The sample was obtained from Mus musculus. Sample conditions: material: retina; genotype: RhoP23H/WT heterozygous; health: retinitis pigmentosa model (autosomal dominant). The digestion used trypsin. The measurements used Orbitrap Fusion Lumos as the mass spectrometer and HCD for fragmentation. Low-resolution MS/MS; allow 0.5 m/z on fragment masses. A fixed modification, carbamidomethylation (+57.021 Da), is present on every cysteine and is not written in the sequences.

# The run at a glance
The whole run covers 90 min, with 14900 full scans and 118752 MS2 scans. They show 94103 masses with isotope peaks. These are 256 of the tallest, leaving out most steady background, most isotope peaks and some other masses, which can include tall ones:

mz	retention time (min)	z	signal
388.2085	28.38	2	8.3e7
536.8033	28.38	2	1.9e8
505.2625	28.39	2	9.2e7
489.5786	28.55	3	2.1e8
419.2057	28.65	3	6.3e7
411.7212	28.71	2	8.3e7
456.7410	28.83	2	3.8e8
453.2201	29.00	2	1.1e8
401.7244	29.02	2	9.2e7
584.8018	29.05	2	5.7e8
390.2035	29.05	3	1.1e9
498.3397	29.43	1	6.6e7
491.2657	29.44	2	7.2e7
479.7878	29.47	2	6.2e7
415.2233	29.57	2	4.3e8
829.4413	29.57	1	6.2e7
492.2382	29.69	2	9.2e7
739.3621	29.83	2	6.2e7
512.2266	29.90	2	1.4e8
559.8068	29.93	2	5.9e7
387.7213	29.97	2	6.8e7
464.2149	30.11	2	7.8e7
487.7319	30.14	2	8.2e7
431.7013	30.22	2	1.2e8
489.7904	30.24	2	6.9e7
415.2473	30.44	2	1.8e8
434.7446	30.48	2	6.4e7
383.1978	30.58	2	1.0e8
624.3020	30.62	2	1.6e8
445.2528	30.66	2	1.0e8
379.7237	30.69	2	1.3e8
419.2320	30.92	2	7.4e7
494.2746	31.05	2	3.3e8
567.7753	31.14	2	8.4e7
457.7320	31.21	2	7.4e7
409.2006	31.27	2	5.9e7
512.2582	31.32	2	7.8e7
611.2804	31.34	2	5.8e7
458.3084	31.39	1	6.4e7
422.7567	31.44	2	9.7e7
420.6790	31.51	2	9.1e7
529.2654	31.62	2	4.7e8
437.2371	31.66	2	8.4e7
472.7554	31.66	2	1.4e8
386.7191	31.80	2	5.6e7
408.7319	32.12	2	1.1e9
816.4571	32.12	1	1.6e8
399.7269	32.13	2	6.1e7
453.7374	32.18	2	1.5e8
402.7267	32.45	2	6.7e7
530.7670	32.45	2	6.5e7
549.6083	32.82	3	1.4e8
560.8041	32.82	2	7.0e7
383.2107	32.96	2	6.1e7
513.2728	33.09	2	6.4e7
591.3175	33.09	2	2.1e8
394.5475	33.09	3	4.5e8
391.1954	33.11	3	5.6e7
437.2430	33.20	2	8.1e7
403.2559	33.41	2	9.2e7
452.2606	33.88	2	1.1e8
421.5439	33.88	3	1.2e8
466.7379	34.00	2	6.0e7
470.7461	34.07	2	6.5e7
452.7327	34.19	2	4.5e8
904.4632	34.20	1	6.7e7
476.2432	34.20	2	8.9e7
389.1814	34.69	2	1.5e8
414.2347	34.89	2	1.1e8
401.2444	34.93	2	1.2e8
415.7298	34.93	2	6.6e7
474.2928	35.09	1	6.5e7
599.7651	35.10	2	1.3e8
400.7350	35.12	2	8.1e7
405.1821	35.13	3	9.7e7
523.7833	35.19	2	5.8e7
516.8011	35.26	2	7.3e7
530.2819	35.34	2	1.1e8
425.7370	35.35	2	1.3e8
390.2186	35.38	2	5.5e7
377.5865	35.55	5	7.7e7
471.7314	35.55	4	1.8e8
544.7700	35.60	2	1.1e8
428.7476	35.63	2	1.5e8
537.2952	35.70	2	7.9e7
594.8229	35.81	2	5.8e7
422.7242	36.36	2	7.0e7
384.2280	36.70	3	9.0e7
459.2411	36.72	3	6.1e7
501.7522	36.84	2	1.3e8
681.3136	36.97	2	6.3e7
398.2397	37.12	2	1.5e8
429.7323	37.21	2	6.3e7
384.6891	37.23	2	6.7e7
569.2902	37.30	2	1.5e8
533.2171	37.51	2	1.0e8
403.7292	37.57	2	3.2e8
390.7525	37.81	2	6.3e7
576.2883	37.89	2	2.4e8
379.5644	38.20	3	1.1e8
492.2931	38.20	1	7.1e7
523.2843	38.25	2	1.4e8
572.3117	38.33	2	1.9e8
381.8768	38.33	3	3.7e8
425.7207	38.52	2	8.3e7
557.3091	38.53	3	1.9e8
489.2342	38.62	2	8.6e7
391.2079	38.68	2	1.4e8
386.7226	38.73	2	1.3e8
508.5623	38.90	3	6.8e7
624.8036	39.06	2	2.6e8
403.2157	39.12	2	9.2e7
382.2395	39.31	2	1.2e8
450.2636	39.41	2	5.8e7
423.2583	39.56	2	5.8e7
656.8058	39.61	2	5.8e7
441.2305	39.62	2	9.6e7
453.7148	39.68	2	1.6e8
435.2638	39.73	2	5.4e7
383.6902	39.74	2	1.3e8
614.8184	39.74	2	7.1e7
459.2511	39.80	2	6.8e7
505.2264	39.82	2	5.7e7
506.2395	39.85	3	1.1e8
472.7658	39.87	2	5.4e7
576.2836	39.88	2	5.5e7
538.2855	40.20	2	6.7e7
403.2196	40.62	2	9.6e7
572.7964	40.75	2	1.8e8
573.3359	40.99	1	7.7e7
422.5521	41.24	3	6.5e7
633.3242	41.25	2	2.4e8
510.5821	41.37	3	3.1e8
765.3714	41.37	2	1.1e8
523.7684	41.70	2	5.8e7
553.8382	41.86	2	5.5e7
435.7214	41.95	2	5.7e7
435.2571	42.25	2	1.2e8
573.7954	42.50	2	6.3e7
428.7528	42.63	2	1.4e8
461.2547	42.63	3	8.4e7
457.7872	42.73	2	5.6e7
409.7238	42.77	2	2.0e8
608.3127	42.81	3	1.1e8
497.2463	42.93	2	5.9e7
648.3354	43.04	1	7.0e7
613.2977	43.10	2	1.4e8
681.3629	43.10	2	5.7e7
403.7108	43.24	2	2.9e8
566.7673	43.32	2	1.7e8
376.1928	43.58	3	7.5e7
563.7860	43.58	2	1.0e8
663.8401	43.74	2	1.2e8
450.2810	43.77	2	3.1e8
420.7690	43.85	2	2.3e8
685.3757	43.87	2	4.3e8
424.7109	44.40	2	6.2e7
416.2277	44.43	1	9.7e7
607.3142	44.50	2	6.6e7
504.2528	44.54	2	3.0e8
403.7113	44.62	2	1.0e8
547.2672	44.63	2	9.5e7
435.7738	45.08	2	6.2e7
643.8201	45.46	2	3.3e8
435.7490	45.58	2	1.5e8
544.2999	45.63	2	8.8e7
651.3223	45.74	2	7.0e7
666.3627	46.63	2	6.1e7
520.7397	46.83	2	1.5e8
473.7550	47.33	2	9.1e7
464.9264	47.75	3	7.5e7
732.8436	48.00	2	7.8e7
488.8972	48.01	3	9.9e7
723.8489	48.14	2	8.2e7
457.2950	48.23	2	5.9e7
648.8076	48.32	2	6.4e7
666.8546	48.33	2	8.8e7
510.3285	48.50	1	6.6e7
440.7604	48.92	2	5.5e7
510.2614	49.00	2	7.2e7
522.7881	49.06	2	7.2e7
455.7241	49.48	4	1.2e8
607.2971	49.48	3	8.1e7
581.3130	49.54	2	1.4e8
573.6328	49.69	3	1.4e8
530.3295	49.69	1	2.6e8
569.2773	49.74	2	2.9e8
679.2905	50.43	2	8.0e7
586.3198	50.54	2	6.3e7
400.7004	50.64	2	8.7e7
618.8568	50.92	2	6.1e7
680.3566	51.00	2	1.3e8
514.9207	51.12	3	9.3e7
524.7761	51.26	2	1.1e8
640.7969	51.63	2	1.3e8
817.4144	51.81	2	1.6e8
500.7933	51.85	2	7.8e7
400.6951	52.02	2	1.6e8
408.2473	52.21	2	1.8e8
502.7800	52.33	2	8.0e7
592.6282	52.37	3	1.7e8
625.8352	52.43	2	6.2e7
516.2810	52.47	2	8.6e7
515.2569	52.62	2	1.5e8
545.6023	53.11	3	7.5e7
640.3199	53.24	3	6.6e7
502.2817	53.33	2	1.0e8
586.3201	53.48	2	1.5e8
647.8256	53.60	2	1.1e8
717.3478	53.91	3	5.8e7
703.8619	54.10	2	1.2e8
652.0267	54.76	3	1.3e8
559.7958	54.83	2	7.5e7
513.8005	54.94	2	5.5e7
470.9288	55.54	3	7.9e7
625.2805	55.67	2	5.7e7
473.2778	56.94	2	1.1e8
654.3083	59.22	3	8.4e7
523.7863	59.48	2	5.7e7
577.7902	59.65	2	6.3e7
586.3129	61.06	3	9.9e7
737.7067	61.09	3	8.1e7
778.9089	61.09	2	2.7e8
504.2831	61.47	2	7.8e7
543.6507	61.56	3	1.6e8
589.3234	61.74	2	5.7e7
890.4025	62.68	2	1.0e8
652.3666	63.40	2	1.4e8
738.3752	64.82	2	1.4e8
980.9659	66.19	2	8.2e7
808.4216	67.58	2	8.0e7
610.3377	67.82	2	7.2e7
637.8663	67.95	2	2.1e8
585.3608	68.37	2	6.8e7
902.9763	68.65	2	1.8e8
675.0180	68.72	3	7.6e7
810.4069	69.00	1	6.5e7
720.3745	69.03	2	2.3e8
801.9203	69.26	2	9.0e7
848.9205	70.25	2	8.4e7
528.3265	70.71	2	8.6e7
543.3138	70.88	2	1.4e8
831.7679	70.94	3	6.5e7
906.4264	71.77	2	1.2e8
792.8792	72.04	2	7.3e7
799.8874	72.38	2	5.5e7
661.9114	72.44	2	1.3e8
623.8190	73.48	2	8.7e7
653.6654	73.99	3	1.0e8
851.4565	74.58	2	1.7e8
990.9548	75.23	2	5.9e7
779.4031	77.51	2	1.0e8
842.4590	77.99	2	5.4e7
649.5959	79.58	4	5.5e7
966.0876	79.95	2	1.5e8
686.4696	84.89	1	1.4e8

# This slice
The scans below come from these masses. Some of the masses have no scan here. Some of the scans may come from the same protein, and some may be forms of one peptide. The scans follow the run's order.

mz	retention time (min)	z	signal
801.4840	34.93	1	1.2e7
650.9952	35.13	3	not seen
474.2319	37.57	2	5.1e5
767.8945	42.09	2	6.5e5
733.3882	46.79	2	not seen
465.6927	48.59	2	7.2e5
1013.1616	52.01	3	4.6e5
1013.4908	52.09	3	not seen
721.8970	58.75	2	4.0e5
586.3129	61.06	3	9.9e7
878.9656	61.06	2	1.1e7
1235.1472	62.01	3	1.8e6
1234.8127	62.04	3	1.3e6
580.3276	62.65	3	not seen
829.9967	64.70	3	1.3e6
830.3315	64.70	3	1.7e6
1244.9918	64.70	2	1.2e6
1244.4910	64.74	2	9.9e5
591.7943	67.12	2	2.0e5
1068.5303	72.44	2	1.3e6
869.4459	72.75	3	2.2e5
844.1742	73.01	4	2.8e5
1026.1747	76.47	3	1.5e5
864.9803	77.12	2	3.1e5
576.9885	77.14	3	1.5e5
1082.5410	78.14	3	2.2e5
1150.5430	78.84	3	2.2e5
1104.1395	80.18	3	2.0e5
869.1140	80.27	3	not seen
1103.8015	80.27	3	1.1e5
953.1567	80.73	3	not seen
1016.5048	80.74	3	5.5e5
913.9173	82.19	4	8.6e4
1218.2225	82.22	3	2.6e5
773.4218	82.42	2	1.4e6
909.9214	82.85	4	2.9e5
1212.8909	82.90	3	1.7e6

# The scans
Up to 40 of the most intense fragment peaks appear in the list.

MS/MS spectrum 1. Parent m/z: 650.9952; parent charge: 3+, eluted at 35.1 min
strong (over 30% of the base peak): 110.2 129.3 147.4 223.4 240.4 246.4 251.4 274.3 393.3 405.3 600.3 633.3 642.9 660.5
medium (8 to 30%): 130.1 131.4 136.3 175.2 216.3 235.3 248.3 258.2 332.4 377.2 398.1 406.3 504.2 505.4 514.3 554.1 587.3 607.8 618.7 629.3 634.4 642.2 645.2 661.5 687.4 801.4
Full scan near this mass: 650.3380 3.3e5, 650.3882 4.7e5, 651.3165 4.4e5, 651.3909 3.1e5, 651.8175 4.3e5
Identified fragments: -
Match: unidentified

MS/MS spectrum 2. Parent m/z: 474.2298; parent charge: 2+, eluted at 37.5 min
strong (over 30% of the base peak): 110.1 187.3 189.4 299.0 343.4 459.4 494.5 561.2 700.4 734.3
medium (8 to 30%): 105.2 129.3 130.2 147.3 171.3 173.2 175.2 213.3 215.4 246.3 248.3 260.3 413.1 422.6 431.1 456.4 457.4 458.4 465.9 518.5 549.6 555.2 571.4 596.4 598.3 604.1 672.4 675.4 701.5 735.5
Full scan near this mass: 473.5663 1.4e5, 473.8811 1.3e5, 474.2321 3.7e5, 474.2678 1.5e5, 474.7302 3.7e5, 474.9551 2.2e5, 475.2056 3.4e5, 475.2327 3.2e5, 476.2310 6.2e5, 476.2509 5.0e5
Identified fragments: [(147.3, "y1 +K"), (246.3, "y2 +V"), (343.4, "y3 +P"), (571.4, "y5 +ID"), (700.4, "y6 +E"), (431.1, "y7(2+) +C"), (248.3, "b2 +SC"), (129.3, "y1-18"), (701.5, "y6 13C")]
Match: SCEIDPVK
P(correct): 98%
Source protein: Ras GTPase-activating protein 3 (Rasa3, Q60790) (or a close relative)

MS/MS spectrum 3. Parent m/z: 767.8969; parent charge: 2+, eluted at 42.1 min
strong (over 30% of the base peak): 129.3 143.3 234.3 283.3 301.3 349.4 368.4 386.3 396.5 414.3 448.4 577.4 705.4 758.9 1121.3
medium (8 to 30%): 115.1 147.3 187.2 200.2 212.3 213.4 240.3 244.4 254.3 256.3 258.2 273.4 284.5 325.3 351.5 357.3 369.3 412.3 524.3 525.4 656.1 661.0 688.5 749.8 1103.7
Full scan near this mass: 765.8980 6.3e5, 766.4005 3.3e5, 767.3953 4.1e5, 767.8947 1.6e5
Identified fragments: [(147.3, "y1 +K"), (244.4, "b2 +EN"), (301.3, "b3 +G"), (414.3, "b4 +L"), (1103.7, "b11"), (129.3, "y1-18"), (283.3, "b3-18"), (524.3, "b5-18"), (525.4, "b5-17"), (273.4, "a3"), (386.3, "a4"), (758.9, "parent-18(2+)")]
Match: ENGLKTSSGTQWVK
P(correct): 90%
Source protein: Isoform 3 of Tetratricopeptide repeat protein 14 (Ttc14, Q9CSP9-3)

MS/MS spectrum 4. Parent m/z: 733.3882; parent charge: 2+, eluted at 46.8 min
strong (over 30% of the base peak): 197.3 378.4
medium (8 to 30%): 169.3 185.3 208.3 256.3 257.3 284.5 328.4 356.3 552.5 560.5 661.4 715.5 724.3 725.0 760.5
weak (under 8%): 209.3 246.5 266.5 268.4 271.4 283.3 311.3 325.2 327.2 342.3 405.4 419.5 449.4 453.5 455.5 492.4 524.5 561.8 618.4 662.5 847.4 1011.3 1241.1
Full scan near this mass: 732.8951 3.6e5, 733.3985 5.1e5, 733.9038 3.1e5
Identified fragments: [(560.5, "y6"), (661.4, "y7 +T"), (760.5, "y8 +V"), (847.4, "y9 +S"), (185.3, "b2 +IA"), (256.3, "b3 +A"), (455.5, "b5 +AQ"), (618.4, "b6 +Y"), (328.4, "y3-17"), (662.5, "y7 13C")]
Match: IAAAQYSVTGSAVAR selected as M+1
P(correct): 65%
Also possible: IAAAQ[Deamidated]YSVTGSAVAR (prob. 10%); other (prob. 25%)
Source protein: Clathrin coat assembly protein AP180 (Snap91, Q61548), if the peptide is right

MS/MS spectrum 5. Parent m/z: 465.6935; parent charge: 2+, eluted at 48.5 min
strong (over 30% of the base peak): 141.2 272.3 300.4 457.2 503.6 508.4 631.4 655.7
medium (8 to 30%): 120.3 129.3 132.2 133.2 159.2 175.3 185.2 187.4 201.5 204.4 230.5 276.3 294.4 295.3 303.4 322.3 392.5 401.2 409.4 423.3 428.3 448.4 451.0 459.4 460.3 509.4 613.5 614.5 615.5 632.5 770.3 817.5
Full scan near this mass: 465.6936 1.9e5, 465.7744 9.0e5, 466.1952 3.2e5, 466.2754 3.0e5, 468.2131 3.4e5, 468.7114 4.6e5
Identified fragments: [(175.3, "y1 +R"), (322.3, "y2 +F"), (508.4, "y4 +GE"), (655.7, "y5 +F"), (770.3, "y6 +D"), (276.3, "b2 +CD"), (423.3, "b3 +F"), (133.2, "a1"), (457.2, "parent-18(2+)"), (120.3, "immonium F"), (509.4, "y4 13C")]
Match: CDFGEFR
P(correct): 99%
Source protein: Diacylglycerol kinase epsilon (Dgke, Q9R1C6)

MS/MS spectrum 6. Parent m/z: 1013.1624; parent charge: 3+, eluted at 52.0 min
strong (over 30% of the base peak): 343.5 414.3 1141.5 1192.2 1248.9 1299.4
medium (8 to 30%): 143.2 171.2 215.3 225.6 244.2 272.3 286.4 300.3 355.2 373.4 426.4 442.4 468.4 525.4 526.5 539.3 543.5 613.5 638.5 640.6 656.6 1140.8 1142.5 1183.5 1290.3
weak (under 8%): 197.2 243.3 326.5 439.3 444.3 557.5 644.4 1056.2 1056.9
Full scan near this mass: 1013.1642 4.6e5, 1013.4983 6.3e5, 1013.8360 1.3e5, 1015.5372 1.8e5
Identified fragments: [(439.3, "y3 +YEK"), (613.5, "y5 +SS"), (1056.2, "y20(2+)"), (171.2, "b2 +AV"), (286.4, "b3 +D"), (343.5, "b4 +G"), (442.4, "b5 +V"), (543.5, "b6 +T"), (272.3, "b6(2+)"), (656.6, "b7 +L"), (525.4, "b6-18"), (638.5, "b7-18"), (143.2, "a2")]
Match: AVDGVTLTGINQTGDQSGQNKPGSVSSYEK
P(correct): 90%
Source protein: a variant or close relative of Protein kinase C and casein kinase substrate in neurons protein 2 (Pacsin2, Q9WVE8)

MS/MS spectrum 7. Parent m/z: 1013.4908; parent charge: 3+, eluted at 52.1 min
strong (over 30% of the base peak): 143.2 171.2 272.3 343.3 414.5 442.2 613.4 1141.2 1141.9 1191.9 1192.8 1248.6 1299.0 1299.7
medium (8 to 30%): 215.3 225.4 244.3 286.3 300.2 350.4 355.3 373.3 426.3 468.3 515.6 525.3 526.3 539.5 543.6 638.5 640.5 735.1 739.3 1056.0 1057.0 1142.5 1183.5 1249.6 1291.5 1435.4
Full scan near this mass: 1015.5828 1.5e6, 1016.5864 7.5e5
Identified fragments: [(526.3, "y4"), (613.4, "y5 +S"), (735.1, "y14(2+)"), (1141.9, "y22(2+)"), (1191.9, "y23(2+) +T"), (1248.6, "y24(2+) +L"), (1299.0, "y25(2+) +T"), (171.2, "b2 +AV"), (286.3, "b3 +D"), (343.3, "b4 +G"), (442.2, "b5 +V"), (272.3, "b6(2+) +T"), (525.3, "b6-18"), (638.5, "b7-18"), (143.2, "a2")]
Match: AVDGVTLTGINQTGDQSGQN[Deamidated]KPGSVSSYEK
P(correct): 30%
Also possible: AVDGVTLTGINQTGDQSGQ[Deamidated]NKPGSVSSYEK (prob. 20%); AVDGVTLTGIN[Deamidated]QTGDQSGQNKPGSVSSYEK (prob. 10%); AVDGVTLTGINQ[Deamidated]TGDQSGQNKPGSVSSYEK (prob. 10%); other (prob. 30%)
Source protein: a variant or close relative of Protein kinase C and casein kinase substrate in neurons protein 2 (Pacsin2, Q9WVE8), if the peptide is right

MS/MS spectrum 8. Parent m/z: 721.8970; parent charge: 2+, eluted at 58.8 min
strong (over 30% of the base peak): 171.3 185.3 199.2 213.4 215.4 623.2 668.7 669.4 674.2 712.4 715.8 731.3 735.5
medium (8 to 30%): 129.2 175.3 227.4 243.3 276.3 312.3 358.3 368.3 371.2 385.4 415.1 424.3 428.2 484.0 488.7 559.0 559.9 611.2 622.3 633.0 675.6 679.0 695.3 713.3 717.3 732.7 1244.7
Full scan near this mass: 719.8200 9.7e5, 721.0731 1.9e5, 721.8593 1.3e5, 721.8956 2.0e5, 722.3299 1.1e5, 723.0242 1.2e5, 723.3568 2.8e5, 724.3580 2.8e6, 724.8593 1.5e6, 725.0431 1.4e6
Identified fragments: [(175.3, "y1 +R"), (276.3, "y2 +T"), (674.2, "y6"), (731.3, "y7 +G"), (1244.7, "y12"), (623.2, "y12(2+)"), (199.2, "b2 +VV"), (312.3, "b3 +I"), (712.4, "b7"), (371.2, "y3-18"), (171.3, "a2"), (713.3, "b7 13C")]
Match: VVIEDGVGDAVLTR
P(correct): 99%
Source protein: Complement C3 (C3, P01027)

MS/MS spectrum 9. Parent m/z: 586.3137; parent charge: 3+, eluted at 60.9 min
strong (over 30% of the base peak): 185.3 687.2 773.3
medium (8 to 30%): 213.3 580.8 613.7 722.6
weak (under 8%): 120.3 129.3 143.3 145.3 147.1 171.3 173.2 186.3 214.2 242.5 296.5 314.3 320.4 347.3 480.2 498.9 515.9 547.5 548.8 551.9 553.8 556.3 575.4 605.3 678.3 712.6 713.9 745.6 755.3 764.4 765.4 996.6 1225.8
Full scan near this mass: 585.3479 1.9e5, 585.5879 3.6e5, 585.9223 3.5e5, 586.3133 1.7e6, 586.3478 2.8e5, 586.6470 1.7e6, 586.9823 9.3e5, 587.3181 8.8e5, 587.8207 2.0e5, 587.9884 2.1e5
Identified fragments: [(147.1, "y1 +K"), (347.3, "y3 +SL"), (575.4, "y5 +LD"), (712.6, "y6 +H"), (996.6, "y9 +GLN"), (498.9, "y9(2+)"), (556.3, "y10(2+) +D"), (1225.8, "y11 +N"), (613.7, "y11(2+)"), (687.2, "y12(2+) +F"), (722.6, "y13(2+) +A"), (773.3, "y14(2+) +T"), (515.9, "y14(3+)"), (213.3, "b2 +VI"), (314.3, "b3 +T"), (129.3, "y1-18"), (185.3, "a2"), (580.8, "parent-18(3+)"), (120.3, "immonium F")]
Match: VITAFNDGLNHLDSLK
P(correct): 99%
Source protein: Beta-globin (Hbb-bs, A8DUK4)

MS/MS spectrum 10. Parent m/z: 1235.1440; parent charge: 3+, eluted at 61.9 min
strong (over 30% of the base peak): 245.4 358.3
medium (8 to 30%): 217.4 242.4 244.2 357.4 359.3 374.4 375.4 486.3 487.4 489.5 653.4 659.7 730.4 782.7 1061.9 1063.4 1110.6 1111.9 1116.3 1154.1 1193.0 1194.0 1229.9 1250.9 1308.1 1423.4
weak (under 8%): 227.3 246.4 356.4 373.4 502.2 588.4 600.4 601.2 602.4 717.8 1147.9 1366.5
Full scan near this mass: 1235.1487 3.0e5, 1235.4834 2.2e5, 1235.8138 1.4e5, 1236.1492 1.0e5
Identified fragments: -
Match: not identified

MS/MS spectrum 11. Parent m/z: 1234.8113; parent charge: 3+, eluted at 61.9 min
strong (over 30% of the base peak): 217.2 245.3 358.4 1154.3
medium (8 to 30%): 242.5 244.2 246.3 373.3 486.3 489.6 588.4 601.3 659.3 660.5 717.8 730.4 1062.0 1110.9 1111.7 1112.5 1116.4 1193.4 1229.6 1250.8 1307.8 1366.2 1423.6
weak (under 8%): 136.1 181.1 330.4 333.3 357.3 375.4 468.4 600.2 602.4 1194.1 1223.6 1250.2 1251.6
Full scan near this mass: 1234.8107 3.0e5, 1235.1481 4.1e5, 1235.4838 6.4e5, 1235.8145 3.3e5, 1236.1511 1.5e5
Identified fragments: [(333.3, "y3 +GEK"), (489.6, "y4 +R"), (659.3, "y6 +GL"), (588.4, "y10(2+)"), (717.8, "y12(2+) +EE"), (1110.9, "y19(2+)"), (1250.2, "y21(2+) +DY"), (1307.8, "y22(2+) +D"), (358.4, "b3 +DEI"), (486.3, "b4 +Q"), (601.3, "b5 +D"), (730.4, "b6 +E"), (468.4, "b4-18"), (217.2, "a2"), (245.3, "b2 or y4(2+)"), (136.1, "immonium Y")]
Match: DEIQDEEDDDDYVDEGEEEEEEEEEGLRGEK
P(correct): 90%
Source protein: Acidic leucine-rich nuclear phosphoprotein 32 family member E (Anp32e, P97822)

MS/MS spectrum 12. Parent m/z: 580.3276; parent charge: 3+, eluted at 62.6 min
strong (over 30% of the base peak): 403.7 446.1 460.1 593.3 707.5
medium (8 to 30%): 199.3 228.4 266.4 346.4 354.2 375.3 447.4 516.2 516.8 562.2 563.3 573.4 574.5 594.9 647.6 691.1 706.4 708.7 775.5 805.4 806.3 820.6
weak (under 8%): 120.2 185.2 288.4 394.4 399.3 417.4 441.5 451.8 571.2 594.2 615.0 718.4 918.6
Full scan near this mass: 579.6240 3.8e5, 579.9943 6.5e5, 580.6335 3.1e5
Identified fragments: [(288.4, "y2 +LR"), (375.3, "y3 +S"), (446.1, "y4 +A"), (593.3, "y5 +F"), (707.5, "y6 +N"), (820.6, "y7 +I"), (266.4, "b2 +KH"), (706.4, "b6"), (403.7, "b7(2+) +V"), (918.6, "b8 +L"), (460.1, "b8(2+)"), (615.0, "y11-18(2+)"), (346.4, "b3-17"), (394.4, "b7-18(2+)"), (573.4, "b10(2+) or b5-18"), (805.4, "b7 or y14(2+)"), (120.2, "immonium F"), (594.2, "y5 13C"), (708.7, "y6 13C")]
Match: KHPEVDVLINFASLR selected as M+1
P(correct): 90%
Source protein: ATP-citrate synthase (Acly, Q91V92)

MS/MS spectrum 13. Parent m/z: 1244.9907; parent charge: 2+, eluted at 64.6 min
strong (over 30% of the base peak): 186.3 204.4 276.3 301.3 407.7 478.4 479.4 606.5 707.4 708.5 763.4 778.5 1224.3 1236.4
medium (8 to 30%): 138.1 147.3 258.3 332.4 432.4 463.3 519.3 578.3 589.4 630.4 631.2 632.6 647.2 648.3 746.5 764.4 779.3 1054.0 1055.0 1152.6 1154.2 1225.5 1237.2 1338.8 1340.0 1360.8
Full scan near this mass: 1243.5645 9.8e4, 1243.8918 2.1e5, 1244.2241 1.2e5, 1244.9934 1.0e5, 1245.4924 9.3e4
Identified fragments: [(147.3, "y1 +K"), (276.3, "y2 +E"), (478.4, "y4 +AM"), (606.5, "y5 +Q"), (707.4, "y6 +T"), (778.5, "y7 +A"), (1152.6, "y10 +VDC"), (1338.8, "y12 +DA"), (186.3, "b2 +NA"), (301.3, "b3 +D"), (432.4, "b4 +M"), (519.3, "b5 +S"), (648.3, "b6 +E"), (763.4, "b7 +D"), (258.3, "y2-18"), (589.4, "y5-17"), (630.4, "b6-18"), (631.2, "b6-17"), (746.5, "b7-17"), (479.4, "y4 13C"), (708.5, "y6 13C"), (764.4, "b7 13C")]
Match: NADMSEDMQQDAVDCATQAMEK selected as M+1
P(correct): 85%
Also possible: other (prob. 15%)
Source protein: Dynein light chain 2, cytoplasmic (Dynll2, Q9D0M5)

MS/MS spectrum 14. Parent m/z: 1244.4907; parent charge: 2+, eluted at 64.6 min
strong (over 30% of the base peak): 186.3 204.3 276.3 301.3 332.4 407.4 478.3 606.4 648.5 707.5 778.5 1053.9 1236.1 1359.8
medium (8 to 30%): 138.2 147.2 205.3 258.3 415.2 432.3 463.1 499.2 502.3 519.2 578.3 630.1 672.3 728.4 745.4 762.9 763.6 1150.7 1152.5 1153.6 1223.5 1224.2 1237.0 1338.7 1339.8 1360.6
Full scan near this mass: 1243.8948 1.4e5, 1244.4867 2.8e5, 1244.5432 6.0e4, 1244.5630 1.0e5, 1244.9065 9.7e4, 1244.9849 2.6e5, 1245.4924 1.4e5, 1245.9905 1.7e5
Identified fragments: [(147.2, "y1 +K"), (276.3, "y2 +E"), (407.4, "y3 +M"), (478.3, "y4 +A"), (606.4, "y5 +Q"), (707.5, "y6 +T"), (778.5, "y7 +A"), (1223.5, "y11"), (1338.7, "y12 +D"), (186.3, "b2 +NA"), (301.3, "b3 +D"), (432.3, "b4 +M"), (519.2, "b5 +S"), (648.5, "b6 +E"), (763.6, "b7 +D"), (1150.7, "b10 +MQQ"), (258.3, "y2-18"), (415.2, "b4-17"), (502.3, "b5-17"), (745.4, "b7-18"), (1339.8, "y12 13C")]
Match: NADMSEDMQQDAVDCATQAMEK
P(correct): 99%
Source protein: Dynein light chain 2, cytoplasmic (Dynll2, Q9D0M5)

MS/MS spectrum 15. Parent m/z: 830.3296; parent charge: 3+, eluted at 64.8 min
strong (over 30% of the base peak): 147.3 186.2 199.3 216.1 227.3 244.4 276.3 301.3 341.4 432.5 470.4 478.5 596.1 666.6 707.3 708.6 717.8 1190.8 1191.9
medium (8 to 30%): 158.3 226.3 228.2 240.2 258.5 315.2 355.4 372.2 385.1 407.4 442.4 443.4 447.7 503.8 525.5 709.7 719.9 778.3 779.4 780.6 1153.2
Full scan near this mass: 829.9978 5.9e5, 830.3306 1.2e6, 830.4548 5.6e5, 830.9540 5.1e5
Identified fragments: [(147.3, "y1 +K"), (276.3, "y2 +E"), (407.4, "y3 +M"), (478.5, "y4 +A"), (707.3, "y6 +TQ"), (186.2, "b2 +NA"), (301.3, "b3 +D"), (158.3, "a2")]
Match: NADMSEDMQQDAVDCATQAMEK selected as M+1
P(correct): 85%
Also possible: other (prob. 15%)
Source protein: Dynein light chain 2, cytoplasmic (Dynll2, Q9D0M5)

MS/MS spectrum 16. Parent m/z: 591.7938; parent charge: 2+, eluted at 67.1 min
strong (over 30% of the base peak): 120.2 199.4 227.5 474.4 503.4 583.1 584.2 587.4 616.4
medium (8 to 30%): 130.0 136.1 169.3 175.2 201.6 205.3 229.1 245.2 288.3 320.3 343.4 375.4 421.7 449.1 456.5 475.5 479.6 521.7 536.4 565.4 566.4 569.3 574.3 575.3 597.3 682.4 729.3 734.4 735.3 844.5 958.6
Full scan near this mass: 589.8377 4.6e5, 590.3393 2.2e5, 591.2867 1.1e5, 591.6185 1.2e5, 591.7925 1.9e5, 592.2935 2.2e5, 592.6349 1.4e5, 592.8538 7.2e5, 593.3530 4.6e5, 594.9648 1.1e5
Identified fragments: [(175.2, "y1 +R"), (288.3, "y2 +L"), (474.4, "y4 +GE"), (587.4, "y5 +L"), (734.4, "y6 +F"), (205.3, "b2 +FG"), (320.3, "b3 +D"), (449.1, "b4 +E"), (583.1, "parent-18(2+)"), (475.5, "y4 13C")]
Match: FGDEFLGELR
P(correct): 99%
Source protein: Ras GTPase-activating protein 3 (Rasa3, Q60790)

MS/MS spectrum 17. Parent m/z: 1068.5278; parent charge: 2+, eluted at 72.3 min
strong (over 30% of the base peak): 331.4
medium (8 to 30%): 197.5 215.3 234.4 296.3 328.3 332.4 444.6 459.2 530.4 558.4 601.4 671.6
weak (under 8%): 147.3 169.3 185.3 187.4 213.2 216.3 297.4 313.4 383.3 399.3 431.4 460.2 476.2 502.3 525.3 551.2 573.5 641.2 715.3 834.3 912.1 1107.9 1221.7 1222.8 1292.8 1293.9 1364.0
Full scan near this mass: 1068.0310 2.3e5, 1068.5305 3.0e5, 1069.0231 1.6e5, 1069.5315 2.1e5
Identified fragments: [(147.3, "y1 +K"), (234.4, "y2 +S"), (331.4, "y3 +P"), (444.6, "y4 +I"), (558.4, "y5 +N"), (671.6, "y6 +L"), (1107.9, "y9 +CIY"), (1221.7, "y10 +N"), (1292.8, "y11 +A"), (1364.0, "y12 +A"), (215.3, "b2 +LT"), (313.4, "y3-18"), (197.5, "b2-18"), (296.3, "b3-18"), (187.4, "a2"), (383.3, "a4"), (1222.8, "y10 13C"), (1293.9, "y11 13C")]
Match: LTVPDDMAANCIYLNIPSK selected as M+1
P(correct): 75%
Also possible: LTVPDDMAAN[Deamidated]CIYLNIPSK (prob. 10%); other (prob. 15%)
Source protein: N(G),N(G)-dimethylarginine dimethylaminohydrolase 1 (Ddah1, Q9CWS0)

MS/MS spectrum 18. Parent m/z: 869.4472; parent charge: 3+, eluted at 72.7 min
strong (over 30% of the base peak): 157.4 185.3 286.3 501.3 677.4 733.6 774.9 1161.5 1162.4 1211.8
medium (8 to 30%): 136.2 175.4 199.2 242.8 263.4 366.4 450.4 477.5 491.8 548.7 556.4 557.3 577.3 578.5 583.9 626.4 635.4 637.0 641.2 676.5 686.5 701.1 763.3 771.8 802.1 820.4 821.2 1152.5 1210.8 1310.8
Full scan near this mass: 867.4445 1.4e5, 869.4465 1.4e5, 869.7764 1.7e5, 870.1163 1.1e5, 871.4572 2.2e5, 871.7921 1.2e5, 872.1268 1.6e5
Identified fragments: [(175.4, "y1 +R"), (577.3, "y5"), (676.5, "y6 +V"), (733.6, "y7 +G"), (1210.8, "y12"), (635.4, "y18(3+)"), (1161.5, "y22(2+)"), (1211.8, "y23(2+) +T"), (185.3, "b2 +LA"), (286.3, "b3 +T"), (242.8, "b5(2+) +PT"), (686.5, "b7-18"), (136.2, "immonium Y")]
Match: LATPTYGDLN[Deamidated]HLVSATMSGVTTSLR
P(correct): 35%
Also possible: other (prob. 65%)
Source protein: Tubulin beta-3 chain (Tubb3, Q9ERD7), if the peptide is right

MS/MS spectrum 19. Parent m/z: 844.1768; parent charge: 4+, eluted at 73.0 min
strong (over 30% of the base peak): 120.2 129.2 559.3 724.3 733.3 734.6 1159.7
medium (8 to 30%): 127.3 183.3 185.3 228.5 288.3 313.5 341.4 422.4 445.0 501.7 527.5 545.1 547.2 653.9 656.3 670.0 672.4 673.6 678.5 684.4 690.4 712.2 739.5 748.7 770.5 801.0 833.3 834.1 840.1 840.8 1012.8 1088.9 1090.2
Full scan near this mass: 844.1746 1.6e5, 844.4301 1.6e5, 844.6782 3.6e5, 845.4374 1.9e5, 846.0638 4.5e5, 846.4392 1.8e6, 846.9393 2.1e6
Identified fragments: [(422.4, "y3 +CDK"), (559.3, "y4 +H"), (672.4, "y5 +L"), (445.0, "y7(2+) +SE"), (501.7, "y8(2+) +L"), (545.1, "y9(2+) +S"), (1159.7, "y10 +A"), (653.9, "y11(2+) +F"), (734.6, "y19(3+)"), (341.4, "b3 +KVI"), (690.4, "b19(3+)"), (739.5, "b20(3+) +F"), (129.2, "y1-18"), (313.5, "a3"), (733.3, "y13(2+) or b20-18(3+)"), (840.1, "parent-18(4+)"), (120.2, "immonium F")]
Match: KVITAFNDGLNHLDSLK[Carbamyl]GTFASLSELHCDK
P(correct): 65%
Also possible: other (prob. 35%)
Source protein: Beta-globin (Hbb-bs, A8DUK4), if the peptide is right

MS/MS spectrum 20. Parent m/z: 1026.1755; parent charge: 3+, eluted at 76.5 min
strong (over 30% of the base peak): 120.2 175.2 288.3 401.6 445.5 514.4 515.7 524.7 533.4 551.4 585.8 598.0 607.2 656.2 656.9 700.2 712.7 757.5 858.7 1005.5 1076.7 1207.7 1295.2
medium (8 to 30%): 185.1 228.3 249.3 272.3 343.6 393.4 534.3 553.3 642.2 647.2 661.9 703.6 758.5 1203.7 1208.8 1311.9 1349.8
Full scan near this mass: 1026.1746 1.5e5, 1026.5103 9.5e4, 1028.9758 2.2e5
Identified fragments: [(175.2, "y1 +R"), (288.3, "y2 +I"), (401.6, "y3 +L"), (514.4, "y4 +L"), (585.8, "y5 +A"), (757.5, "y7 +GD"), (858.7, "y8 +T"), (1005.5, "y9 +F"), (1076.7, "y10 +A"), (1207.7, "y11 +M"), (551.4, "b6"), (607.2, "b12(2+)"), (1311.9, "b13 +V"), (228.3, "a3"), (533.4, "b11(2+) or b6-18"), (120.2, "immonium F"), (758.5, "y7 13C"), (1208.8, "y11 13C")]
Match: ASPGHTPGCVTFVLNDQSMAFTGDALLIR selected as M+1
P(correct): 90%
Source protein: Persulfide dioxygenase ETHE1, mitochondrial (Ethe1, Q9DCM0)

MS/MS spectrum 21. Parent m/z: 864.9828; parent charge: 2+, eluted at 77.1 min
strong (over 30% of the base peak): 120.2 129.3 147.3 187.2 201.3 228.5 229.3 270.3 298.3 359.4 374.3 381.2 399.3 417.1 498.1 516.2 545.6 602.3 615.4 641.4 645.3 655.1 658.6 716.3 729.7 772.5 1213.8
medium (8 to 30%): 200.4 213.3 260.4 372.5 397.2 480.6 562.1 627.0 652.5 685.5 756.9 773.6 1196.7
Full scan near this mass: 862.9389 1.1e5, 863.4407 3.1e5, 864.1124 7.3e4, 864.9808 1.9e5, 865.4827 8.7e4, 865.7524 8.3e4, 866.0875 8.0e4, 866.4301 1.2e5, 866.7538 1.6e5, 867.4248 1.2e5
Identified fragments: [(147.3, "y1 +K"), (260.4, "y2 +L"), (374.3, "y3 +N"), (545.6, "y4 +K[Carbamyl]"), (658.6, "y5 +L"), (772.5, "y6 +N"), (1213.8, "y10"), (229.3, "b2 +DL"), (417.1, "b4 +ST"), (516.2, "b5 +V"), (645.3, "b6 +E"), (716.3, "b7 +A"), (1196.7, "y10-17"), (298.3, "b3-18"), (399.3, "b4-18"), (201.3, "a2"), (773.6, "y6 13C")]
Match: DLSTVEALQNLK[Carbamyl]NLK
P(correct): 90%
Source protein: Acidic leucine-rich nuclear phosphoprotein 32 family member E (Anp32e, P97822)

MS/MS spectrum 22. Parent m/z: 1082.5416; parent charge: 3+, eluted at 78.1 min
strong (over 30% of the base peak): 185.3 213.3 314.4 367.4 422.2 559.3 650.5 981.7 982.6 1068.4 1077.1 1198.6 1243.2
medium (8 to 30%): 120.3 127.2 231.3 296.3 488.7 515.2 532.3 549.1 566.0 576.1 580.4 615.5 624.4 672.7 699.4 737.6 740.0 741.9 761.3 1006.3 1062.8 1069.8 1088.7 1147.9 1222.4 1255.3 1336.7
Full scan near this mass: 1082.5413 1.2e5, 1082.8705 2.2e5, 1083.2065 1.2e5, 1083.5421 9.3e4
Identified fragments: [(422.2, "y3 +CDK"), (559.3, "y4 +H"), (672.7, "y5 +L"), (1088.7, "y9"), (580.4, "y10(2+) +A"), (1243.2, "y22(2+)"), (213.3, "b2 +VI"), (314.4, "b3 +T"), (532.3, "b5 +AF"), (761.3, "b7 +ND"), (296.3, "b3-18"), (367.4, "b4-18"), (185.3, "a2"), (120.3, "immonium F")]
Match: VITAFNDGLNHLDSLK[Carbamyl]GTFASLSELHCDK
P(correct): 30%
Also possible: other (prob. 70%)
Source protein: Beta-globin (Hbb-bs, A8DUK4), if the peptide is right

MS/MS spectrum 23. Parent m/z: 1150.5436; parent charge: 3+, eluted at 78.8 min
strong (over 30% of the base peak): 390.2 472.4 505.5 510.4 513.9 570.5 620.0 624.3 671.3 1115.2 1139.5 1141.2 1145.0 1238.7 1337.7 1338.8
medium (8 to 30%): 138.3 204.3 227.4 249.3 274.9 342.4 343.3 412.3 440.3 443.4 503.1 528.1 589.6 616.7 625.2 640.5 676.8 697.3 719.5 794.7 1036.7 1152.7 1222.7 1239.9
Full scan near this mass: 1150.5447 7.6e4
Identified fragments: [(510.4, "y4"), (624.3, "y5 +N"), (794.7, "y7 +GL"), (1036.7, "y9 +IE"), (1222.7, "y11 +GE"), (1337.7, "y12 +N[Deamidated]"), (342.4, "b3 +NRA"), (697.3, "b6 +PEE"), (513.9, "b9(2+) +VTE"), (1139.5, "b10 +L"), (570.5, "b10(2+)"), (1238.7, "b11 +V"), (620.0, "b11(2+)"), (676.8, "b12(2+) +L"), (1145.0, "parent-18(3+)"), (625.2, "y5 13C"), (1239.9, "b11 13C"), (1338.8, "y12 13C")]
Match: NRAPEEVTELVLDNCLCVN[Deamidated]GEIEGLNDTFK
P(correct): 40%
Also possible: other (prob. 60%)
Source protein: Acidic leucine-rich nuclear phosphoprotein 32 family member E (Anp32e, P97822), if the peptide is right

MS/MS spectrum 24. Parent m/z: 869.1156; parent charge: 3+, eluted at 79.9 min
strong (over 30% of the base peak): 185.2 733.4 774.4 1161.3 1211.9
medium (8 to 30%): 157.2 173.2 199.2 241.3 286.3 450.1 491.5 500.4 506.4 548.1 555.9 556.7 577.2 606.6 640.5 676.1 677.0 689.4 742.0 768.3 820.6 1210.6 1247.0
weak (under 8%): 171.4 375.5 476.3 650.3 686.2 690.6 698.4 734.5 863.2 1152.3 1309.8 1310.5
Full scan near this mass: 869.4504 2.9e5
Identified fragments: [(476.3, "y4"), (577.2, "y5 +T"), (733.4, "y7 +GV"), (820.6, "y8 +S"), (1210.6, "y12"), (1309.8, "y13 +V"), (774.4, "y22(3+)"), (1247.0, "y24(2+) +AT"), (185.2, "b2 +LA"), (286.3, "b3 +T"), (698.4, "b13(2+)"), (689.4, "b13-18(2+)"), (157.2, "a2 or y1-18"), (742.0, "b14(2+) or y21(3+)"), (863.2, "parent-18(3+)"), (734.5, "y7 13C")]
Match: LATPTYGDLNHLVSATMSGVTTSLR
P(correct): 99%
Source protein: Tubulin beta-3 chain (Tubb3, Q9ERD7)

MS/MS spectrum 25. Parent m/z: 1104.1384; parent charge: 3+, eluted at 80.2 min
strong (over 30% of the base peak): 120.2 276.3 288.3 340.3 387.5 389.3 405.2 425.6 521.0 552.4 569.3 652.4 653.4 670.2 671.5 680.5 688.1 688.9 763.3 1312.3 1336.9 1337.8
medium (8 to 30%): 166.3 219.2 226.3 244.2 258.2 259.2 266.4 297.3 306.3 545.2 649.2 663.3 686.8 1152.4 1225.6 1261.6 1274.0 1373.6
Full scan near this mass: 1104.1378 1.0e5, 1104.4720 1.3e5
Identified fragments: [(276.3, "y2 +EK"), (405.2, "y3 +E"), (552.4, "y4 +F"), (680.5, "y5 +Q"), (1225.6, "y9"), (686.8, "y10(2+) +F"), (1336.9, "b11"), (258.2, "y2-18"), (663.3, "y5-17"), (226.3, "b2-17"), (340.3, "b3-18"), (120.2, "immonium F"), (1337.8, "b11 13C")]
Match: ELDQTTPQYMENMEQVFEQCQQFEEK selected as M+1
P(correct): 55%
Also possible: ELDQTTPQYMEN[Deamidated]MEQVFEQCQQFEEK (prob. 10%); ELDQTTPQYMENMEQ[Deamidated]VFEQCQQFEEK (prob. 10%); ELDQTTPQ[Deamidated]YMENMEQVFEQCQQFEEK (prob. 5%); other (prob. 20%)
Source protein: Protein kinase C and casein kinase substrate in neurons protein 2 (Pacsin2, Q9WVE8), if the peptide is right

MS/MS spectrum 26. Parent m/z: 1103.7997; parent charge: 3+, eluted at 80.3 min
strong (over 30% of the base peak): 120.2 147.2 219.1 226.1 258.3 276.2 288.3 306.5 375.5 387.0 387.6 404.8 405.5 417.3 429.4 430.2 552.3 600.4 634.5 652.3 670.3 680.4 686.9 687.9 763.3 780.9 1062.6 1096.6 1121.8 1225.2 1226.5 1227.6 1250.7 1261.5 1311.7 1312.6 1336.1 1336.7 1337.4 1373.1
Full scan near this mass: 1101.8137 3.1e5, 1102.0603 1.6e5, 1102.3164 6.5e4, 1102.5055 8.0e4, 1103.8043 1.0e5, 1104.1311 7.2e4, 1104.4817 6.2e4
Identified fragments: [(147.2, "y1 +K"), (276.2, "y2 +E"), (552.3, "y4 +FE"), (680.4, "y5 +Q"), (1096.6, "y8 +QCQ"), (686.9, "y10(2+) +FE"), (1311.7, "y20(2+)"), (1336.7, "b11"), (120.2, "immonium F")]
Match: ELDQTTPQYMENMEQVFEQCQQFEEK
P(correct): 90%
Source protein: Protein kinase C and casein kinase substrate in neurons protein 2 (Pacsin2, Q9WVE8)

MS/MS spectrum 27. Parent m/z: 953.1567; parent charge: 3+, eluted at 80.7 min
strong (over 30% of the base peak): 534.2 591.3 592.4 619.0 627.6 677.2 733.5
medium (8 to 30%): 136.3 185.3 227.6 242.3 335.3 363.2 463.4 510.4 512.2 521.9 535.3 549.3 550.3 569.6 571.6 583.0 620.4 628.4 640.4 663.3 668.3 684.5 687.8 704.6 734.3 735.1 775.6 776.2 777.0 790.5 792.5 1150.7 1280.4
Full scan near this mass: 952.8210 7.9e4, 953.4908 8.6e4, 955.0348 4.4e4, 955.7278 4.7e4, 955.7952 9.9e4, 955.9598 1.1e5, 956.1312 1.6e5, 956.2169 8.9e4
Identified fragments: [(335.3, "y2 +CR"), (463.4, "y3 +Q"), (534.2, "y4 +A"), (591.3, "y5 +G"), (704.6, "y6 +L"), (775.6, "y7 +A"), (776.2, "y21(3+)"), (627.6, "b12(2+)"), (677.2, "b13(2+) +V"), (733.5, "b14(2+) +L"), (185.3, "a2"), (242.3, "a3"), (668.3, "b6 or b13-18(2+)"), (592.4, "y5 13C")]
Match: IVGCTHITAQTAVLIETLCALGAQCR selected as M+1
P(correct): 80%
Also possible: IVGCTHITAQ[Deamidated]TAVLIETLCALGAQCR (prob. 5%)
Source protein: S-adenosylhomocysteine hydrolase-like protein 1 (Ahcyl1, Q80SW1)

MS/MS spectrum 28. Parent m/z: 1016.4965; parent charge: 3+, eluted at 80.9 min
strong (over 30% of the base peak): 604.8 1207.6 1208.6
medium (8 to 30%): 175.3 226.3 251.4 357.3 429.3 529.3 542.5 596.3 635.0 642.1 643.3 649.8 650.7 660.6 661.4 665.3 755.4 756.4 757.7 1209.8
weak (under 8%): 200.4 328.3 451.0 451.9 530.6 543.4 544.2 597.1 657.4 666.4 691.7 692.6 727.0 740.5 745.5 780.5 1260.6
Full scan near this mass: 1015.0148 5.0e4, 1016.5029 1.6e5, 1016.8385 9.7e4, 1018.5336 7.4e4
Identified fragments: [(175.3, "y1 +R"), (226.3, "y3(2+) +FE"), (665.3, "y5 +TL"), (780.5, "y6 +D"), (1208.6, "y10"), (604.8, "y10(2+)"), (1260.6, "y22(2+)"), (251.4, "b2 +HL"), (529.3, "b4 +DY"), (755.4, "b6 +LI"), (649.8, "b11(2+)"), (757.7, "b13(2+) +TN"), (1209.8, "y10 13C")]
Match: HLDYLIQATNETNVNIPQ[Deamidated]MADTLFER
P(correct): 40%
Also possible: HLDYLIQATNETN[Deamidated]VNIPQMADTLFER (prob. 20%); HLDYLIQATNETNVN[Deamidated]IPQMADTLFER (prob. 15%); other (prob. 25%)
Source protein: Clathrin coat assembly protein AP180 (Snap91, Q61548), if the peptide is right

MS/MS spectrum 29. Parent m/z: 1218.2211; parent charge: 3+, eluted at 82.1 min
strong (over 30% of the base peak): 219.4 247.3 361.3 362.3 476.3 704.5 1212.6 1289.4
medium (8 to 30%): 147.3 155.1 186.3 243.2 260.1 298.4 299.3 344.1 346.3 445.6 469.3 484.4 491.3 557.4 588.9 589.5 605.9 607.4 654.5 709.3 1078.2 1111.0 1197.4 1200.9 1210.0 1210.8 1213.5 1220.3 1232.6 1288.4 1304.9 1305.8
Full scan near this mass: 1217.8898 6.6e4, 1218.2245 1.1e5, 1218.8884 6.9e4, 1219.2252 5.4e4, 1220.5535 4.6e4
Identified fragments: [(147.3, "y1 +K"), (260.1, "y2 +I"), (361.3, "y3 +T"), (476.3, "y4 +D"), (589.5, "y5 +L"), (704.5, "y6 +D"), (1304.9, "y11"), (247.3, "b2 +M[Oxidation]V"), (362.3, "b3 +D"), (491.3, "b4 +E"), (1288.4, "b22(2+)"), (243.2, "y2-17"), (219.4, "a2"), (1305.8, "y11 13C")]
Match: M[Oxidation]VDEDQDEEEEKDSILGQLQNLQNMDLDTIK selected as M+1
P(correct): 20%
Also possible: M[Oxidation]VDEDQDEEEEKDSILGQLQNLQ[Deamidated]NMDLDTIK (prob. 15%); M[Oxidation]VDEDQDEEEEKDSILGQLQNLQN[Deamidated]MDLDTIK (prob. 10%); M[Oxidation]VDEDQDEEEEKDSILGQ[Deamidated]LQNLQNMDLDTIK (prob. 10%); other (prob. 45%)
Source protein: Complexin-4 (Cplx4, Q80WM3), if the peptide is right

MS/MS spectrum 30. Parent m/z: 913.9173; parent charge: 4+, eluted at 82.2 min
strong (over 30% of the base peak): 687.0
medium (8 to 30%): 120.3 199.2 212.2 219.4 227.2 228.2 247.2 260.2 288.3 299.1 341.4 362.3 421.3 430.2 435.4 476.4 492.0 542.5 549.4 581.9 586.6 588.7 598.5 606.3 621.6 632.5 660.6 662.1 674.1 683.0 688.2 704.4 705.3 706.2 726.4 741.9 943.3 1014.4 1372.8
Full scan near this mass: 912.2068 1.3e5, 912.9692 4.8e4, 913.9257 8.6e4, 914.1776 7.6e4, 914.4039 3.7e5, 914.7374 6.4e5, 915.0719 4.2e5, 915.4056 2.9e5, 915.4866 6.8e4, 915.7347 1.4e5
Identified fragments: [(260.2, "y2 +IK"), (476.4, "y4 +DT"), (704.4, "y6 +DL"), (247.2, "b2 +M[Oxidation]V"), (362.3, "b3 +D"), (606.3, "b5 +ED")]
Match: M[Oxidation]VDEDQDEEEEKDSILGQLQNLQNMDLDTIK selected as M+1
P(correct): 20%
Also possible: M[Oxidation]VDEDQDEEEEKDSILGQLQN[Deamidated]LQNMDLDTIK (prob. 10%); M[Oxidation]VDEDQDEEEEKDSILGQLQNLQN[Deamidated]MDLDTIK (prob. 10%); other (prob. 60%)
Source protein: Complexin-4 (Cplx4, Q80WM3), if the peptide is right

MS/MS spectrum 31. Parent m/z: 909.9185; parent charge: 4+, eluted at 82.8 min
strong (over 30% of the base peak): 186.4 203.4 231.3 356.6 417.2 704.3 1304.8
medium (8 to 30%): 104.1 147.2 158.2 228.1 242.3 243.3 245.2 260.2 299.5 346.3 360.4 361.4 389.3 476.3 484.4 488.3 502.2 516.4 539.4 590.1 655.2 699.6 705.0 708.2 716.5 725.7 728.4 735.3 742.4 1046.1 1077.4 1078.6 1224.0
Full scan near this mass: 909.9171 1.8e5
Identified fragments: [(147.2, "y1 +K"), (260.2, "y2 +I"), (361.4, "y3 +T"), (476.3, "y4 +D"), (704.3, "y6 +DL"), (1077.4, "y9 +QNM"), (539.4, "y9(2+)"), (1304.8, "y11 +NL"), (231.3, "b2 +MV"), (346.3, "b3 +D"), (590.1, "b5 +ED"), (417.2, "b7(2+) +QD"), (1046.1, "b18(2+)"), (1224.0, "b21(2+) +LQN"), (242.3, "y2-18"), (203.4, "a2"), (104.1, "immonium M")]
Match: MVDEDQDEEEEKDSILGQLQNLQNMDLDTIK selected as M+1
P(correct): 50%
Also possible: MVDEDQDEEEEKDSILGQ[Deamidated]LQNLQNMDLDTIK (prob. 10%); MVDEDQ[Deamidated]DEEEEKDSILGQLQNLQNMDLDTIK (prob. 10%); MVDEDQDEEEEKDSILGQLQ[Deamidated]NLQNMDLDTIK (prob. 10%); other (prob. 20%)
Source protein: Complexin-4 (Cplx4, Q80WM3), if the peptide is right

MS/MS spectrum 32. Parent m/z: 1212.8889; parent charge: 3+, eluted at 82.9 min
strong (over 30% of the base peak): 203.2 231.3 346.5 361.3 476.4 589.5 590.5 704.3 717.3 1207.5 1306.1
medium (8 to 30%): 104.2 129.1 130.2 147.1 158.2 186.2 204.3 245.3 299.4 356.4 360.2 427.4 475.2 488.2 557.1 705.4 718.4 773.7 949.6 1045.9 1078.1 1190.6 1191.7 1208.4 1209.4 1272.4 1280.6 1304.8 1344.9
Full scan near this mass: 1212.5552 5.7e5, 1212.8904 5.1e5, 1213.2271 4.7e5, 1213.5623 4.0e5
Identified fragments: [(147.1, "y1 +K"), (361.3, "y3 +TI"), (476.4, "y4 +D"), (589.5, "y5 +L"), (704.3, "y6 +D"), (949.6, "y8 +NM"), (1190.6, "y10 +LQ"), (1304.8, "y11 +N"), (717.3, "y12(2+) +Q"), (773.7, "y13(2+) +L"), (231.3, "b2 +MV"), (346.5, "b3 +D"), (475.2, "b4 +E"), (590.5, "b5 +D"), (1045.9, "b18(2+)"), (129.1, "y1-18"), (203.2, "a2"), (104.2, "immonium M"), (705.4, "y6 13C")]
Match: MVDEDQDEEEEKDSILGQLQNLQNMDLDTIK selected as M+1
P(correct): 30%
Also possible: MVDEDQDEEEEKDSILGQLQN[Deamidated]LQNMDLDTIK (prob. 20%); MVDEDQDEEEEKDSILGQLQNLQ[Deamidated]NMDLDTIK (prob. 15%); MVDEDQDEEEEKDSILGQLQ[Deamidated]NLQNMDLDTIK (prob. 15%); other (prob. 20%)
Source protein: Complexin-4 (Cplx4, Q80WM3), if the peptide is right

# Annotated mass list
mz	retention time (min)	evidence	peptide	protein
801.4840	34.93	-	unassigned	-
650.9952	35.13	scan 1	unassigned	-
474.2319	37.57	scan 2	SCEIDPVK	Rasa3 (or a close relative)
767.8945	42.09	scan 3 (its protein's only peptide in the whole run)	ENGLKTSSGTQWVK	Ttc14 (rests on one peptide)
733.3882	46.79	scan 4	IAAAQYSVTGSAVAR selected as M+1 (uncertain)	Snap91, if the peptide is right
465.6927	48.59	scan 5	CDFGEFR	Dgke
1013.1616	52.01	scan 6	AVDGVTLTGINQTGDQSGQNKPGSVSSYEK	a variant or close relative of Pacsin2
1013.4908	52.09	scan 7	AVDGVTLTGINQTGDQSGQN[Deamidated]KPGSVSSYEK (only a guess)	a variant or close relative of Pacsin2, if the peptide is right
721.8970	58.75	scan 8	VVIEDGVGDAVLTR	C3
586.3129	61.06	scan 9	VITAFNDGLNHLDSLK	Hbb-bs
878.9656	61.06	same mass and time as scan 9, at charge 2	VITAFNDGLNHLDSLK	Hbb-bs
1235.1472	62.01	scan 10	unassigned	-
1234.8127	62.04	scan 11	DEIQDEEDDDDYVDEGEEEEEEEEEGLRGEK	Anp32e
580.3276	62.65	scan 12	KHPEVDVLINFASLR selected as M+1	Acly
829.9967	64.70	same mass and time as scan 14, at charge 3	NADMSEDMQQDAVDCATQAMEK	Dynll2
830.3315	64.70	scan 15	NADMSEDMQQDAVDCATQAMEK selected as M+1	Dynll2
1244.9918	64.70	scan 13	NADMSEDMQQDAVDCATQAMEK selected as M+1	Dynll2
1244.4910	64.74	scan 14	NADMSEDMQQDAVDCATQAMEK	Dynll2
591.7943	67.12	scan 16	FGDEFLGELR	Rasa3
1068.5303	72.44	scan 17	LTVPDDMAANCIYLNIPSK selected as M+1 (uncertain)	Ddah1
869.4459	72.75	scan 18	LATPTYGDLN[Deamidated]HLVSATMSGVTTSLR (only a guess)	Tubb3, if the peptide is right
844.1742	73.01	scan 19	KVITAFNDGLNHLDSLK[Carbamyl]GTFASLSELHCDK (uncertain)	Hbb-bs, if the peptide is right
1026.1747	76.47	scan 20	ASPGHTPGCVTFVLNDQSMAFTGDALLIR selected as M+1	Ethe1
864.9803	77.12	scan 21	DLSTVEALQNLK[Carbamyl]NLK	Anp32e
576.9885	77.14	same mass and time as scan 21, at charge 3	DLSTVEALQNLK[Carbamyl]NLK	Anp32e
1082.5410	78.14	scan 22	VITAFNDGLNHLDSLK[Carbamyl]GTFASLSELHCDK (only a guess)	Hbb-bs, if the peptide is right
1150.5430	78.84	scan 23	NRAPEEVTELVLDNCLCVN[Deamidated]GEIEGLNDTFK (only a guess)	Anp32e, if the peptide is right
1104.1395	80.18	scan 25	ELDQTTPQYMENMEQVFEQCQQFEEK selected as M+1 (uncertain)	Pacsin2, if the peptide is right
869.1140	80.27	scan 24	LATPTYGDLNHLVSATMSGVTTSLR	Tubb3
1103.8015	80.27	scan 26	ELDQTTPQYMENMEQVFEQCQQFEEK	Pacsin2
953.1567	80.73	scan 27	IVGCTHITAQTAVLIETLCALGAQCR selected as M+1 (uncertain)	Ahcyl1
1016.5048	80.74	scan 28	HLDYLIQATNETNVNIPQ[Deamidated]MADTLFER (only a guess)	Snap91, if the peptide is right
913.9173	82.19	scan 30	M[Oxidation]VDEDQDEEEEKDSILGQLQNLQNMDLDTIK selected as M+1 (only a guess)	Cplx4, if the peptide is right
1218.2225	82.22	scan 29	M[Oxidation]VDEDQDEEEEKDSILGQLQNLQNMDLDTIK selected as M+1 (only a guess)	Cplx4, if the peptide is right
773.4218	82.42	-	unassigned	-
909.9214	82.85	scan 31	MVDEDQDEEEEKDSILGQLQNLQNMDLDTIK selected as M+1 (only a guess)	Cplx4, if the peptide is right
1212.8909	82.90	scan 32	MVDEDQDEEEEKDSILGQLQNLQNMDLDTIK selected as M+1 (only a guess)	Cplx4, if the peptide is right

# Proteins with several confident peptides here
- Scans 2 and 16: 2 peptides of Ras GTPase-activating protein 3 (Rasa3, Q60790). These scans cover residues 238-247 and 409-416 of its 834 residues. 1 of the peptides could also come from a close relative.
- Scans 6 and 26: 2 peptides of Protein kinase C and casein kinase substrate in neurons protein 2 (Pacsin2, Q9WVE8) or of its close relatives. Scans 7 and 25 may belong here too.
- Scans 11 and 21: 2 peptides of Acidic leucine-rich nuclear phosphoprotein 32 family member E (Anp32e, P97822). These scans cover residues 102-116 and 216-246 of its 260 residues. Scan 23 may belong here too.